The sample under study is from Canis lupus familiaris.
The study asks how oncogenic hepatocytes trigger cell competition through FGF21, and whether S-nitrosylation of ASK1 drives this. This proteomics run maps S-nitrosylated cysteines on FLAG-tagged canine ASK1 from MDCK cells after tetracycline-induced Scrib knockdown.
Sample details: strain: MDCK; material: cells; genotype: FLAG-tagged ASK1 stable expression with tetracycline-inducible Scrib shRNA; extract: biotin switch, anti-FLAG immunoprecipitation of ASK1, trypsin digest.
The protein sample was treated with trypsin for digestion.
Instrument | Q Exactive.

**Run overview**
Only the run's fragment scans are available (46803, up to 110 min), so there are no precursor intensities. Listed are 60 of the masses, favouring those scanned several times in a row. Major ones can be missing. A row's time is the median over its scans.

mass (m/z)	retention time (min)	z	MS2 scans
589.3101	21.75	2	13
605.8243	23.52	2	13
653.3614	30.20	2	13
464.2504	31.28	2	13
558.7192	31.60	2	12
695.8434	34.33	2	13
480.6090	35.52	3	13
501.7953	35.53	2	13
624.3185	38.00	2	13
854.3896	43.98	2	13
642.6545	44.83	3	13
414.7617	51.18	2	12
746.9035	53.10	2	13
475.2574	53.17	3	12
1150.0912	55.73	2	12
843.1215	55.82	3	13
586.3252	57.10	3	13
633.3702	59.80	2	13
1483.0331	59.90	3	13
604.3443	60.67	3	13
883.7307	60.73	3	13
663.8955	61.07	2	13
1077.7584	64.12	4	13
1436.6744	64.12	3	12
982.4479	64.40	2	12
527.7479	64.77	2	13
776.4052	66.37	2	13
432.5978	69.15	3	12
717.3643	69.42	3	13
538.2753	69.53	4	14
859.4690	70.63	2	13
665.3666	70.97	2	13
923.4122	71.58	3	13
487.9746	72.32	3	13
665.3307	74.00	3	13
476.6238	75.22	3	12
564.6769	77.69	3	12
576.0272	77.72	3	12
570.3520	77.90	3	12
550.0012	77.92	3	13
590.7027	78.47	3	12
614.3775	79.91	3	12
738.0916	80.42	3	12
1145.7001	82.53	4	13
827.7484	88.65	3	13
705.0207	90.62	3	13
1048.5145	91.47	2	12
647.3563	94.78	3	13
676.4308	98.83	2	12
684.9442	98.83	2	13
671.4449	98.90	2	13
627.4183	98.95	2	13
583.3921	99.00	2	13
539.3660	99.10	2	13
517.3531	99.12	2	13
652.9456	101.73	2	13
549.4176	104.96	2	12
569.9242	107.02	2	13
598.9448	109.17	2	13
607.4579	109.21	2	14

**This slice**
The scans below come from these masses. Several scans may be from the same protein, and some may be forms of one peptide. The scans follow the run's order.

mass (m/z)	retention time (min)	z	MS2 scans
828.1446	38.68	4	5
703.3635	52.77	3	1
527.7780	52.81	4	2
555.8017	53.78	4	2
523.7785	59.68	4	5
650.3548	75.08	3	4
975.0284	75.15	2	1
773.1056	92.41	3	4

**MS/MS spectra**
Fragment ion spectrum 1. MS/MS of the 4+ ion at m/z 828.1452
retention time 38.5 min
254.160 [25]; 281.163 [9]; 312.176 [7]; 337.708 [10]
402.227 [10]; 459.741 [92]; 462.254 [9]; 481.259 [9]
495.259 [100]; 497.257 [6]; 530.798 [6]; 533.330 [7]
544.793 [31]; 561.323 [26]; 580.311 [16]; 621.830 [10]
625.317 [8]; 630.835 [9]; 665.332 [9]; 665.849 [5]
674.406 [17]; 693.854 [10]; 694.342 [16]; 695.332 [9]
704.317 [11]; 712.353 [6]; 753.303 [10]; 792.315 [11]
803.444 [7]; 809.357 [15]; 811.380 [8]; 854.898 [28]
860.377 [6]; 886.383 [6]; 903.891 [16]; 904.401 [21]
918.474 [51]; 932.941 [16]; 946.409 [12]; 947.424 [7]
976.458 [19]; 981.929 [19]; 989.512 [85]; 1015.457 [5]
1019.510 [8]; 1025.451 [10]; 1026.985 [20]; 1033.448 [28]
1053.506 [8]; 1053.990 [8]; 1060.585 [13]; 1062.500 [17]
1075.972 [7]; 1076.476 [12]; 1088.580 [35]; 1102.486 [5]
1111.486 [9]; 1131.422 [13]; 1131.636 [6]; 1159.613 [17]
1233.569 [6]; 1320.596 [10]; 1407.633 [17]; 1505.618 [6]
Ions assigned: y2+ +HR = 312.176, y4+ +NA = 497.257, y5+ +Q = 625.317, y6+ +S[Phospho] = 792.315, y9+ +SHD = 1131.422, y13+ = 1505.618, y13++ = 753.303, y15++ +TL = 860.377, y16++ +S = 903.891, y18++ +GV = 981.929, y19++ +S = 1025.451, y20++ +T = 1075.972, y21++ +A = 1111.486, b2+ +RP = 254.160, b4+ +HA = 462.254, b5+ +V = 561.323, b5++ = 281.163, b6+ +I = 674.406, b6++ = 337.708, b7+ +E = 803.444, b7++ = 402.227, b8+ +D = 918.474, b8++ = 459.741, b9+ +A = 989.512, b9++ = 495.259, b10+ +V = 1088.580, b10++ = 544.793, b11+ +A = 1159.613, b11++ = 580.311, b12++ +T = 630.835, b28+++ = 976.458, y6-H3PO4+ = 694.342, y7-H3PO4+ = 809.357, y8-H3PO4+ = 946.409, y9-H3PO4+ = 1033.448, y11-H3PO4+ = 1233.569, y12-H3PO4+ = 1320.596, y13-H3PO4+ = 1407.633, y13-H3PO4++ = 704.317, y15-H3PO4++ = 811.380, y16-H3PO4++ = 854.898, y18-H3PO4++ = 932.941, y20-H3PO4++ = 1026.985, y21-H3PO4++ = 1062.500, y21-H2O++ = 1102.486, b12-H2O++ = 621.830, b14-H2O++ = 693.854, a5+ = 533.330, a10+ = 1060.585, y16++ M+1 = 904.401, y20++ M+1 = 1076.476
What it could be: {"RPHAVIEDAVATSGVSTLSSTVSHDS[Phospho]QNAHR": 0.95}
Protein: mitogen-activated protein kinase kinase kinase (MAP3K5, A0A8C0RVK6)

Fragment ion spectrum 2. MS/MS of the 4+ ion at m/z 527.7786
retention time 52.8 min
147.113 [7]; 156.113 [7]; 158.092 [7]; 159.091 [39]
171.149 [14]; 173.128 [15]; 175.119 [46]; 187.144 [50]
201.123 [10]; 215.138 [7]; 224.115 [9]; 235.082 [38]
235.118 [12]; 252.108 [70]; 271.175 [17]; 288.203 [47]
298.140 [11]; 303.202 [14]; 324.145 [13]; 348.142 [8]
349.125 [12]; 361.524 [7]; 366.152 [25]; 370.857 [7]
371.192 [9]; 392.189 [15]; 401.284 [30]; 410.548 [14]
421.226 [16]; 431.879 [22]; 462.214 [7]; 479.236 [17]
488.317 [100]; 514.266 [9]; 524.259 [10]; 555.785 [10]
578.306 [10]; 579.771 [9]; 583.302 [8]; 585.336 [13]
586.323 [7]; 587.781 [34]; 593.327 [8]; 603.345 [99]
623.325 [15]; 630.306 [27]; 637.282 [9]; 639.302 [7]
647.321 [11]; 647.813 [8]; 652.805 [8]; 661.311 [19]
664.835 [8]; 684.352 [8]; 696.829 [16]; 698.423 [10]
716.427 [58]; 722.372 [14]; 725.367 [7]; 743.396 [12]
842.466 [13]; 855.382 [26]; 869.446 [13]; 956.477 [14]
Ions assigned: y1+ +R = 175.119, y2+ +I = 288.203, y3+ +I = 401.284, y4+ +S = 488.317, y5+ +D = 603.345, y6+ +L = 716.427, b2+ +NH = 252.108, b3+ +N = 366.152, b4+ +I = 479.236, b7++ +KPH = 421.226, b8++ +W = 514.266, b9++ +M[Oxidation] = 587.781, b9+++ = 392.189, b10++ +F = 661.311, b11++ +A = 696.829, y1-NH3+ = 158.092, y2-NH3+ = 271.175, y5-H2O+ = 585.336, y5-NH3+ = 586.323, y6-H2O+ = 698.423, b2-NH3+ = 235.082, b3-H2O+ = 348.142, b3-NH3+ = 349.125, b4-NH3+ = 462.214, b10-NH3++ = 652.805, a2+ = 224.115, int SI-CO = 173.128, int SI = 201.123, int PH = 235.118, int HW = 324.145, Imm-W = 159.091
What it could be: {"NHNIKPHWM[Oxidation]FALDSIIR": 0.99}
Protein: mitogen-activated protein kinase kinase kinase (MAP3K5, A0A8C0RVK6)

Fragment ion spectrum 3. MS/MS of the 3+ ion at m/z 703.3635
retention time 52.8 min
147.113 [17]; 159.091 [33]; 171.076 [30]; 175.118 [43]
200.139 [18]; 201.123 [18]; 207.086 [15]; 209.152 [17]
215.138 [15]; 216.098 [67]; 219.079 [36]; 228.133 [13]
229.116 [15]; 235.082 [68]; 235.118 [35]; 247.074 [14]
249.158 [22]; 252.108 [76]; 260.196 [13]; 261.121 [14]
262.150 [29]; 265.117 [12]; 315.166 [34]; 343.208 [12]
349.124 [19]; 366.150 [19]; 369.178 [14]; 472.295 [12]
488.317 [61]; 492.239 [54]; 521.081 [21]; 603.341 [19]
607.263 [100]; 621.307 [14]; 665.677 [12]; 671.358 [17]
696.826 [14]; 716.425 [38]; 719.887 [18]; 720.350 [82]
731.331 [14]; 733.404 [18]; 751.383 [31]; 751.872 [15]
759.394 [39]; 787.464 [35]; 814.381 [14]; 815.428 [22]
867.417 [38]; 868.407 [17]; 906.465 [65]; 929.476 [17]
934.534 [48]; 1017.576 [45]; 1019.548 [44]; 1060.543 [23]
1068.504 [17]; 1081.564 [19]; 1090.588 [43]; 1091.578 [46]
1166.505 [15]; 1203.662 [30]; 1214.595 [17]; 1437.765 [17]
The same neutral mass as scan 2, in a different charge state and at about the same time. Shared peaks include scan 2's b2+, b3+, b11++, y1+, y4+, y5+ and y6+.
Ions assigned: y1+ +R = 175.118, y4+ +SII = 488.317, y5+ +D = 603.341, y6+ +L = 716.425, y7+ +A = 787.464, y8+ +F = 934.534, y9+ +M[Oxidation] = 1081.564, y12++ +PHW = 751.383, y13++ +K = 815.428, b2+ +NH = 252.108, b3+ +N = 366.150, b11++ = 696.826, y12-CH4SO+ = 1437.765, b2-NH3+ = 235.082, b3-NH3+ = 349.124, Imm-W = 159.091
What it could be: {"NHNIKPHWM[Oxidation]FALDSIIR": 0.99}
Protein: mitogen-activated protein kinase kinase kinase (MAP3K5, A0A8C0RVK6)
Likely co-fragmented peptide: IYKDM[Oxidation]FLDSNFLDTESR/3 at m/z 704.00, with y2+ = 262.150, y4+ = 492.239, y5+ = 607.263, y6+ = 720.350, b6+ = 814.381, y7+ = 867.417

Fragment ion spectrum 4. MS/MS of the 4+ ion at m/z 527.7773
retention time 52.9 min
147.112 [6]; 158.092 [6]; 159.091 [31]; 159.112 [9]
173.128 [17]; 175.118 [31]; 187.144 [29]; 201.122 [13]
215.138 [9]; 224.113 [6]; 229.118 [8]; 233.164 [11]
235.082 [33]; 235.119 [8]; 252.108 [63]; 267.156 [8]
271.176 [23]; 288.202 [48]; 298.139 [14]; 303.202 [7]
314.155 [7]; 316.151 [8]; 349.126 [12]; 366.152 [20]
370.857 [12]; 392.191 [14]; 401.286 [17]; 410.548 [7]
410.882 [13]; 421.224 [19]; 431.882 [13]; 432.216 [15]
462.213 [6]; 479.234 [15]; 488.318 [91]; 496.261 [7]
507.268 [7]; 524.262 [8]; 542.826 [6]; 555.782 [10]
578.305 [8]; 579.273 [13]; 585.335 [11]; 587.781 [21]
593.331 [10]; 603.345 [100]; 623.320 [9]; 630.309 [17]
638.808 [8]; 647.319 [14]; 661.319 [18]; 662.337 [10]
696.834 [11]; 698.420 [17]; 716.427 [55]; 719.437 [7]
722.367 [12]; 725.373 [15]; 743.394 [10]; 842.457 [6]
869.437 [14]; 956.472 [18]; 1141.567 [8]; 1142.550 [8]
Same precursor as scan 2 and at about the same time. Recurring here: that scan's b10++, b11++, y1+, y2+, y3+, y4+, y5+ and y6+.
Ions assigned: y1+ +R = 175.118, y2+ +I = 288.202, y3+ +I = 401.286, y4+ +S = 488.318, y5+ +D = 603.345, y6+ +L = 716.427, b2+ +NH = 252.108, b3+ +N = 366.152, b4+ +I = 479.234, b7++ +KPH = 421.224, b9++ +WM[Oxidation] = 587.781, b9+++ = 392.191, b10++ +F = 661.319, b11++ +A = 696.834, y1-NH3+ = 158.092, y2-NH3+ = 271.176, y5-H2O+ = 585.335, y6-H2O+ = 698.420, b2-NH3+ = 235.082, b3-NH3+ = 349.126, b4-NH3+ = 462.213, b9-NH3++ = 579.273, a2+ = 224.113, int SI-CO = 173.128, int SI = 201.122, int LD = 229.118, int PH = 235.119, int LDS-H2O = 298.139, int LDS = 316.151, Imm-W = 159.091
What it could be: {"NHNIKPHWM[Oxidation]FALDSIIR": 0.98}
Protein: mitogen-activated protein kinase kinase kinase (MAP3K5, A0A8C0RVK6)
Likely co-fragmented peptide: VSFELFADK/2 at m/z 528.27, with y1+ = 147.112, y5+ = 593.331, y6+ = 722.367, y7+ = 869.437, y8+ = 956.472

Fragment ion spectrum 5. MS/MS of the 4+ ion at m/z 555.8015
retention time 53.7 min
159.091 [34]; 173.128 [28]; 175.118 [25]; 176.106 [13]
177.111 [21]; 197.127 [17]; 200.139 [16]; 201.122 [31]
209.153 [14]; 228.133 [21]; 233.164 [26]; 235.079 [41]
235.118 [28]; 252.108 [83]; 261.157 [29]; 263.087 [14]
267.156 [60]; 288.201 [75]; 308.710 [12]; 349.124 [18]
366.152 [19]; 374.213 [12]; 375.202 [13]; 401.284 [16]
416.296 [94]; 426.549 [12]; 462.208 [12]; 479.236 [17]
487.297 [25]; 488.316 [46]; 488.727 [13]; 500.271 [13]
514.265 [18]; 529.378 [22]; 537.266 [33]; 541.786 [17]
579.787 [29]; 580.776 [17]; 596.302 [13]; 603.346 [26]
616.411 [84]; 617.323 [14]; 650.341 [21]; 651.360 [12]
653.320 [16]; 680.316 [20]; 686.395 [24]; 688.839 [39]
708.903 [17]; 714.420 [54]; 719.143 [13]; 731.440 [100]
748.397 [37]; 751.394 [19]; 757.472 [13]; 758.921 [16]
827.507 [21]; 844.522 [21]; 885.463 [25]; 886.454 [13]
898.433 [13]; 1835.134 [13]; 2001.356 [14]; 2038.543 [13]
Compared with scan 2, the neutral mass is about 112.09 Da heavier. Shared peaks include scan 2's b2+, b3+, b4+ and b8++.
Ions assigned: y3+ +IRK = 416.296, y4+ +I = 529.378, y5+ +S = 616.411, y5++ = 308.710, y6+ +D = 731.440, y7+ +L = 844.522, b2+ +NH = 252.108, b3+ +N = 366.152, b4+ +I = 479.236, b8++ = 514.265, b9++ +M = 579.787, b10++ +F = 653.320, b11++ +A = 688.839, y3-NH3++ = 200.139, y6-NH3+ = 714.420, y7-NH3+ = 827.507, b2-NH3+ = 235.079, b3-NH3+ = 349.124, b4-NH3+ = 462.208, b11-NH3++ = 680.316, int SI-CO = 173.128, int SI = 201.122, int NI = 228.133, int PH = 235.118, Imm-W = 159.091
What it could be: {"NHNIKPHWMFALDSIIRK": 0.99}
Protein: mitogen-activated protein kinase kinase kinase (MAP3K5, A0A8C0RVK6)

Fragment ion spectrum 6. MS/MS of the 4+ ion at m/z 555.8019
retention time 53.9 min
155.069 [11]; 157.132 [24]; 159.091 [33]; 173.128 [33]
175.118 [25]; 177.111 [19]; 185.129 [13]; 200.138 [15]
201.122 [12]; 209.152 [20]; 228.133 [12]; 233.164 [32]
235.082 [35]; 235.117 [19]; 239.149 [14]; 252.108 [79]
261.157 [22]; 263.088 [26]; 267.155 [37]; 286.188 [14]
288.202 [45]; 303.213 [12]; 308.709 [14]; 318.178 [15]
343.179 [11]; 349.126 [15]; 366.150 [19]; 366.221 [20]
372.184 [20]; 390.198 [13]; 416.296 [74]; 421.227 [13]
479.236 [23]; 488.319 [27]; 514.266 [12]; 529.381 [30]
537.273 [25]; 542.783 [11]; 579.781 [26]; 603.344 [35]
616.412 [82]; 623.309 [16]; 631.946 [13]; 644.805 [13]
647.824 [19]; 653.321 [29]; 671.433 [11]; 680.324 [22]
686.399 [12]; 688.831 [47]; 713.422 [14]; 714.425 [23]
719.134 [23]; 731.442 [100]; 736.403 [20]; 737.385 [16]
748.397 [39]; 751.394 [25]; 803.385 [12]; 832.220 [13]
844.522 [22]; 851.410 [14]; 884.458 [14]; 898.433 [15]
Same precursor as scan 5 and at about the same time. Recurring here: scan 5's b10++, b11++, y3+, y4+, y5+, y5++, y6+ and y7+.
Ions assigned: y2+ +RK = 303.213, y3+ +I = 416.296, y4+ +I = 529.381, y5+ +S = 616.412, y5++ = 308.709, y6+ +D = 731.442, y6++ = 366.221, y7+ +L = 844.522, b2+ +NH = 252.108, b3+ +N = 366.150, b4+ +I = 479.236, b7++ +KPH = 421.227, b8++ +W = 514.266, b8+++ = 343.179, b9++ +M = 579.781, b10++ +F = 653.321, b11++ +A = 688.831, y2-NH3+ = 286.188, y3-NH3++ = 200.138, y6-H2O+ = 713.422, b2-NH3+ = 235.082, b3-NH3+ = 349.126, b10-NH3++ = 644.805, b11-NH3++ = 680.324, int AL-CO = 157.132, int SI-CO = 173.128, int AL = 185.129, int SI = 201.122, int NI = 228.133, int PH = 235.117, Imm-W = 159.091
What it could be: {"NHNIKPHWMFALDSIIRK": 0.99}
Protein: mitogen-activated protein kinase kinase kinase (MAP3K5, A0A8C0RVK6)

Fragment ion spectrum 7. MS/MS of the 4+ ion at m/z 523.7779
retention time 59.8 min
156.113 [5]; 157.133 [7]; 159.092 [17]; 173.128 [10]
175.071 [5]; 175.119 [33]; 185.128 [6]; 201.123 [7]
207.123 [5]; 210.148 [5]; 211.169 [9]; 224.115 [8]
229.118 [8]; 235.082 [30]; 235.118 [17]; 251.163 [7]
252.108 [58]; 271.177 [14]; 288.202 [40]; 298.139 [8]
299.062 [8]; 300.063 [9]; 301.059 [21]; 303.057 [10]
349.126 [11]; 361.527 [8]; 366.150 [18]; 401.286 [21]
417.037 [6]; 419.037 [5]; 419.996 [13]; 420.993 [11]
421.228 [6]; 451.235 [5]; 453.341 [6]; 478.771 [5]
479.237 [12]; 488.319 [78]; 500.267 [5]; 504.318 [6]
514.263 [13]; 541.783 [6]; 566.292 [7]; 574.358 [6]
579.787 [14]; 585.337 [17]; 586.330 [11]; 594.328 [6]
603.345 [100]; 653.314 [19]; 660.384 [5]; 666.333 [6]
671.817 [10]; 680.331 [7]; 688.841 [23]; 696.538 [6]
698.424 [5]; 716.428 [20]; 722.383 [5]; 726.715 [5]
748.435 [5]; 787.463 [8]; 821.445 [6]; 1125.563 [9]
Compared with scan 3, this peptide measures about 15.99 Da lighter. Recurring here: that scan's b2+, b3+, y1+, y4+, y5+, y6+ and y7+. Shifted by that mass, divided by the ion's charge: scan 3's b11++ to 688.841.
Ions assigned: y1+ +R = 175.119, y2+ +I = 288.202, y3+ +I = 401.286, y4+ +S = 488.319, y5+ +D = 603.345, y6+ +L = 716.428, y7+ +A = 787.463, b2+ +NH = 252.108, b3+ +N = 366.150, b4+ +I = 479.237, b7++ +KPH = 421.228, b8++ +W = 514.263, b9++ +M = 579.787, b10++ +F = 653.314, b11++ +A = 688.841, y2-NH3+ = 271.177, y5-H2O+ = 585.337, y6-H2O+ = 698.424, b2-NH3+ = 235.082, b3-NH3+ = 349.126, b11-NH3++ = 680.331, a2+ = 224.115, int AL-CO = 157.133, int SI-CO = 173.128, int AL = 185.128, int SI = 201.123, int PH-CO = 207.123, int LD = 229.118, int PH = 235.118, Imm-W = 159.092
What it could be: {"NHNIKPHWMFALDSIIR": 0.99}
Protein: mitogen-activated protein kinase kinase kinase (MAP3K5, A0A8C0RVK6)

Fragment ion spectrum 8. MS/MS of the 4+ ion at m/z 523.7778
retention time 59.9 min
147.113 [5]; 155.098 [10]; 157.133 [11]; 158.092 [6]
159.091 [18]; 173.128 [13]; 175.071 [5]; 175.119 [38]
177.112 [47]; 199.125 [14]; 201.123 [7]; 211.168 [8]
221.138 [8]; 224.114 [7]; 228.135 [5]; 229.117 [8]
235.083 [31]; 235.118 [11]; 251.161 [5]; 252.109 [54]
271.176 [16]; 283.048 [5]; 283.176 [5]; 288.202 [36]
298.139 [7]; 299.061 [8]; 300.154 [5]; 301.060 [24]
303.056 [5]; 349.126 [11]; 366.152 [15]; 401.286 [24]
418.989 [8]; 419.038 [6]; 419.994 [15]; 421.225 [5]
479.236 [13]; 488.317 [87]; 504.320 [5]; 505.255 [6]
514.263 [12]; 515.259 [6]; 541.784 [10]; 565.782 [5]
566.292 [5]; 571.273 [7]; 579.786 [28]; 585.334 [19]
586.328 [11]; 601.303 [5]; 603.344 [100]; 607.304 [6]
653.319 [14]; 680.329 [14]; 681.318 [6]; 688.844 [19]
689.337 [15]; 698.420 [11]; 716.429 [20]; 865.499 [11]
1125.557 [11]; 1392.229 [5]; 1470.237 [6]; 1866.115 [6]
The same precursor as scan 7 and at about the same time. The peaks in common include scan 7's b10++, b11++, y1+, y2+, y3+, y4+, y5+ and y6+.
Ions assigned: y1+ +R = 175.119, y2+ +I = 288.202, y3+ +I = 401.286, y4+ +S = 488.317, y5+ +D = 603.344, y6+ +L = 716.429, b2+ +NH = 252.109, b3+ +N = 366.152, b4+ +I = 479.236, b7++ +KPH = 421.225, b8++ +W = 514.263, b9++ +M = 579.786, b10++ +F = 653.319, b11++ +A = 688.844, y1-NH3+ = 158.092, y2-NH3+ = 271.176, y5-H2O+ = 585.334, y6-H2O+ = 698.420, b2-NH3+ = 235.083, b3-NH3+ = 349.126, b8-H2O++ = 505.255, b9-NH3++ = 571.273, b11-NH3++ = 680.329, a2+ = 224.114, int SI-CO = 173.128, int SI = 201.123, int NI = 228.135, int LD = 229.117, int PH = 235.118, int ALD = 300.154, Imm-W = 159.091
What it could be: {"NHNIKPHWMFALDSIIR": 0.99}
Protein: mitogen-activated protein kinase kinase kinase (MAP3K5, A0A8C0RVK6)

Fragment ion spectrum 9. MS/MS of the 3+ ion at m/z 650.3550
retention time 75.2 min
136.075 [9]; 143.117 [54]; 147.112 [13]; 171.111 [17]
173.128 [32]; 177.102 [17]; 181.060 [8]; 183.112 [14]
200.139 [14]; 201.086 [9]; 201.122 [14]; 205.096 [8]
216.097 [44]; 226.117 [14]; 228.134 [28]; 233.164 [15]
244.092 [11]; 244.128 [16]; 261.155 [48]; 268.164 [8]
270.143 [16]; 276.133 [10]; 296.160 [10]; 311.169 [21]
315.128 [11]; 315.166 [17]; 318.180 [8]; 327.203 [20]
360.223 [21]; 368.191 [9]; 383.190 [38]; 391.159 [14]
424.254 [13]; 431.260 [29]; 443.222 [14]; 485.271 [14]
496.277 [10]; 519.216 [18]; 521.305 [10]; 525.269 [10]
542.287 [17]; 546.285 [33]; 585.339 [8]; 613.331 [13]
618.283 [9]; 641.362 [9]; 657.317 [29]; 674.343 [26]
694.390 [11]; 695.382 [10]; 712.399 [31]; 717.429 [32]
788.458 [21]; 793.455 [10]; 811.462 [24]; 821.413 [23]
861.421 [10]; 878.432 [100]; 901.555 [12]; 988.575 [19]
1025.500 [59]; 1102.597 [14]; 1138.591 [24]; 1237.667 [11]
Ions assigned: y1+ +K = 147.112, y2+ +N = 261.155, y3+ +V = 360.223, y4+ +A = 431.260, y5+ +D = 546.285, y6+ +Q = 674.343, y7+ +F = 821.413, y8+ +G = 878.432, y9+ +F = 1025.500, y10+ +L = 1138.591, y11+ +V = 1237.667, b2+ +GI = 171.111, b5+ +SQV = 485.271, b6+ +Q = 613.331, b7+ +V = 712.399, b8+ +V = 811.462, y2-NH3+ = 244.128, y6-NH3+ = 657.317, b4-H2O+ = 368.191, b7-H2O+ = 694.390, b8-H2O+ = 793.455, a2+ = 143.117, int IS-CO = 173.128, int FG-CO = 177.102, int IS-H2O = 183.112, int QV-CO = 200.139, int IS = 201.122, int FG = 205.096, int SQ = 216.097, int QV = 228.134, int QD = 244.092, int FQ = 276.133, int QDA = 315.128, int SQV = 315.166, int LFG = 318.180, int VQV = 327.203, int FQD = 391.159, int SQVQ = 443.222
What it could be: {"GISQVQVVLFGFQDAVNK": 0.99}
Protein: mitogen-activated protein kinase kinase kinase (MAP3K5, A0A8C0RVK6)

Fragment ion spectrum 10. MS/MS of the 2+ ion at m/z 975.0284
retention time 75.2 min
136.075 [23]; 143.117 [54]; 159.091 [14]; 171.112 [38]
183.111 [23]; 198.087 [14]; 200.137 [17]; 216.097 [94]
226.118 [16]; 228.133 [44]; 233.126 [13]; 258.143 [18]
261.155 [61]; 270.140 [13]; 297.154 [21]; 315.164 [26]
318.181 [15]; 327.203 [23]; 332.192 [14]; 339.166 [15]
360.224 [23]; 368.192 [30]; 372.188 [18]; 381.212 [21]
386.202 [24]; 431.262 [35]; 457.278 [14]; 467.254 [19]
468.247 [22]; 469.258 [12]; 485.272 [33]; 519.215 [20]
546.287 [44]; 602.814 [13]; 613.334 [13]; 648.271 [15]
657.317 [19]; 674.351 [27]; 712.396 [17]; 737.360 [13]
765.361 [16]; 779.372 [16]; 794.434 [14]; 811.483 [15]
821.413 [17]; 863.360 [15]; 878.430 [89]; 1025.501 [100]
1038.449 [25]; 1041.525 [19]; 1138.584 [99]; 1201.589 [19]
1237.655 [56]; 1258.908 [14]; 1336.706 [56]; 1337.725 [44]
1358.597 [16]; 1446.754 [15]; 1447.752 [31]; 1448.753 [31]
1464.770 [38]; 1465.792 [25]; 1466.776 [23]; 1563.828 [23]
Same neutral mass as scan 9, at another charge and at about the same time. Recurring here: that scan's y4+, y5+, y6+, y7+, y8+, y9+, y10+ and y11+.
Ions assigned: y2+ +NK = 261.155, y3+ +V = 360.224, y4+ +A = 431.262, y5+ +D = 546.287, y6+ +Q = 674.351, y7+ +F = 821.413, y8+ +G = 878.430, y9+ +F = 1025.501, y10+ +L = 1138.584, y11+ +V = 1237.655, y12+ +V = 1336.706, y13+ +Q = 1464.770, y14+ +V = 1563.828, b2+ +GI = 171.112, b3+ +S = 258.143, b4+ +Q = 386.202, b5+ +V = 485.272, b6+ +Q = 613.334, b7+ +V = 712.396, y6-NH3+ = 657.317, y13-H2O+ = 1446.754, y13-NH3+ = 1447.752, b4-H2O+ = 368.192, b5-H2O+ = 467.254, b5-NH3+ = 468.247, b8-NH3+ = 794.434, a2+ = 143.117, a5+ = 457.278, int SQ-H2O = 198.087, int QV-CO = 200.137, int SQ = 216.097, int QV = 228.133, int SQV-H2O = 297.154, int SQV = 315.164, int LFG = 318.181, int VQV = 327.203, y13-NH3+ M+1 = 1448.753
What it could be: {"GISQVQVVLFGFQDAVNK": 0.99}
Protein: mitogen-activated protein kinase kinase kinase (MAP3K5, A0A8C0RVK6)

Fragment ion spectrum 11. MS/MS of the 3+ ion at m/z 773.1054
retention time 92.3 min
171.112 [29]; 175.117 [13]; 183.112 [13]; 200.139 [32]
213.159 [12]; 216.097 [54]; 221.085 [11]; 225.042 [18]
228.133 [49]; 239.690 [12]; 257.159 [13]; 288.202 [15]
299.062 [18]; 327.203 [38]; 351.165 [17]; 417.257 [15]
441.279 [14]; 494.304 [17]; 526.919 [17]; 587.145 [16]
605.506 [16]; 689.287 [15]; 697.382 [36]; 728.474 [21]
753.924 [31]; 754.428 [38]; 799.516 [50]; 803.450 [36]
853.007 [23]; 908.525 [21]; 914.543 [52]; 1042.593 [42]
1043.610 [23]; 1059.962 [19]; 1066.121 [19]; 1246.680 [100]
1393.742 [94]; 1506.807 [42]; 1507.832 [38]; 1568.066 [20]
Compared with scan 9, the neutral mass is about 368.25 Da heavier. Shared peaks include scan 9's b2+. Moved by the same mass: that scan's y3+ to 728.474 (y6+ here), y4+ to 799.516 (y7+ here), y5+ to 914.543 (y8+ here), y6+ to 1042.593 (y9+ here), y8+ to 1246.680 (y11+ here).
Ions assigned: y1+ +R = 175.117, y2+ +L = 288.202, y6+ = 728.474, y7+ +A = 799.516, y8+ +D = 914.543, y9+ +Q = 1042.593, y11+ +GF = 1246.680, y12+ +F = 1393.742, y12++ = 697.382, y13++ +L = 753.924, y14++ +V = 803.450, y15++ +V = 853.007, b2+ +GI = 171.112, y16-NH3++ = 908.525, int QV-CO = 200.139, int VL = 213.159, int SQ = 216.097, int QV = 228.133, int VQV = 327.203, int VNKV = 441.279, y13++ M+1 = 754.428
What it could be: {"GISQVQVVLFGFQDAVNKVLR": 0.99}
Protein: mitogen-activated protein kinase kinase kinase (MAP3K5, A0A8C0RVK6)

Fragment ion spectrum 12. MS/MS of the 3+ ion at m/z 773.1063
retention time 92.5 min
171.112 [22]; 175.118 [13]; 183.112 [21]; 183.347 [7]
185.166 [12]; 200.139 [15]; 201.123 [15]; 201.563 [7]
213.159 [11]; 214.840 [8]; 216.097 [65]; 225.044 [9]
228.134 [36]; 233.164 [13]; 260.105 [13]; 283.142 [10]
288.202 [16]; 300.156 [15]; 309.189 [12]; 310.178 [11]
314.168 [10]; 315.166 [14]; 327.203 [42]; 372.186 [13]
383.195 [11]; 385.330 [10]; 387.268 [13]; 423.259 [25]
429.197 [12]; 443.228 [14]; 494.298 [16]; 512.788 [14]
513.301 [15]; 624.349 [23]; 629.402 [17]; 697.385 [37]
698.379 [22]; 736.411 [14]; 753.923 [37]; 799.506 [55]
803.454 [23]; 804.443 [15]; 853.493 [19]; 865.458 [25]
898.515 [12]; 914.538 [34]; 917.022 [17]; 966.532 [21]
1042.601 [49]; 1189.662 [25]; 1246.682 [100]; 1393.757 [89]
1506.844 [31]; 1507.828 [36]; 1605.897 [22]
The same precursor as scan 11 and at about the same time. The peaks in common include that scan's y7+, y8+, y9+, y11+, y12+, y12++, y13++ and y14++.
Ions assigned: y1+ +R = 175.118, y2+ +L = 288.202, y3+ +V = 387.268, y5+ +NK = 629.402, y7+ +AV = 799.506, y8+ +D = 914.538, y9+ +Q = 1042.601, y10+ +F = 1189.662, y11+ +G = 1246.682, y12+ +F = 1393.757, y12++ = 697.385, y13+ +L = 1506.844, y13++ = 753.923, y14+ +V = 1605.897, y14++ = 803.454, y16++ +QV = 917.022, b2+ +GI = 171.112, y9-H2O++ = 512.788, int IS-H2O = 183.112, int VL-CO = 185.166, int QV-CO = 200.139, int IS = 201.123, int VL = 213.159, int SQ = 216.097, int QV = 228.134, int SQV = 315.166, int VQV = 327.203
What it could be: {"GISQVQVVLFGFQDAVNKVLR": 0.99}
Protein: mitogen-activated protein kinase kinase kinase (MAP3K5, A0A8C0RVK6)

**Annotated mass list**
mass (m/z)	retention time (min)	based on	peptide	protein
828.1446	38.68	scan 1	RPHAVIEDAVATSGVSTLSSTVSHDS[Phospho]QNAHR	MAP3K5
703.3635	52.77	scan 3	NHNIKPHWM[Oxidation]FALDSIIR	MAP3K5
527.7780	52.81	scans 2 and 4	NHNIKPHWM[Oxidation]FALDSIIR	MAP3K5
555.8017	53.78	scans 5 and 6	NHNIKPHWMFALDSIIRK	MAP3K5
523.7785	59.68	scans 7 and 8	NHNIKPHWMFALDSIIR	MAP3K5
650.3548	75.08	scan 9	GISQVQVVLFGFQDAVNK	MAP3K5
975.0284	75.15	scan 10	GISQVQVVLFGFQDAVNK	MAP3K5
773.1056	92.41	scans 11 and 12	GISQVQVVLFGFQDAVNKVLR	MAP3K5

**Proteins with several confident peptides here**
- Scans 1, 2, 3, 4, 5, 6, 7, 8, 9, 10, 11 and 12: 5 peptides of mitogen-activated protein kinase kinase kinase (MAP3K5, A0A8C0RVK6). These scans cover residues 1115-1153 and 1201-1231 of its 1366 residues.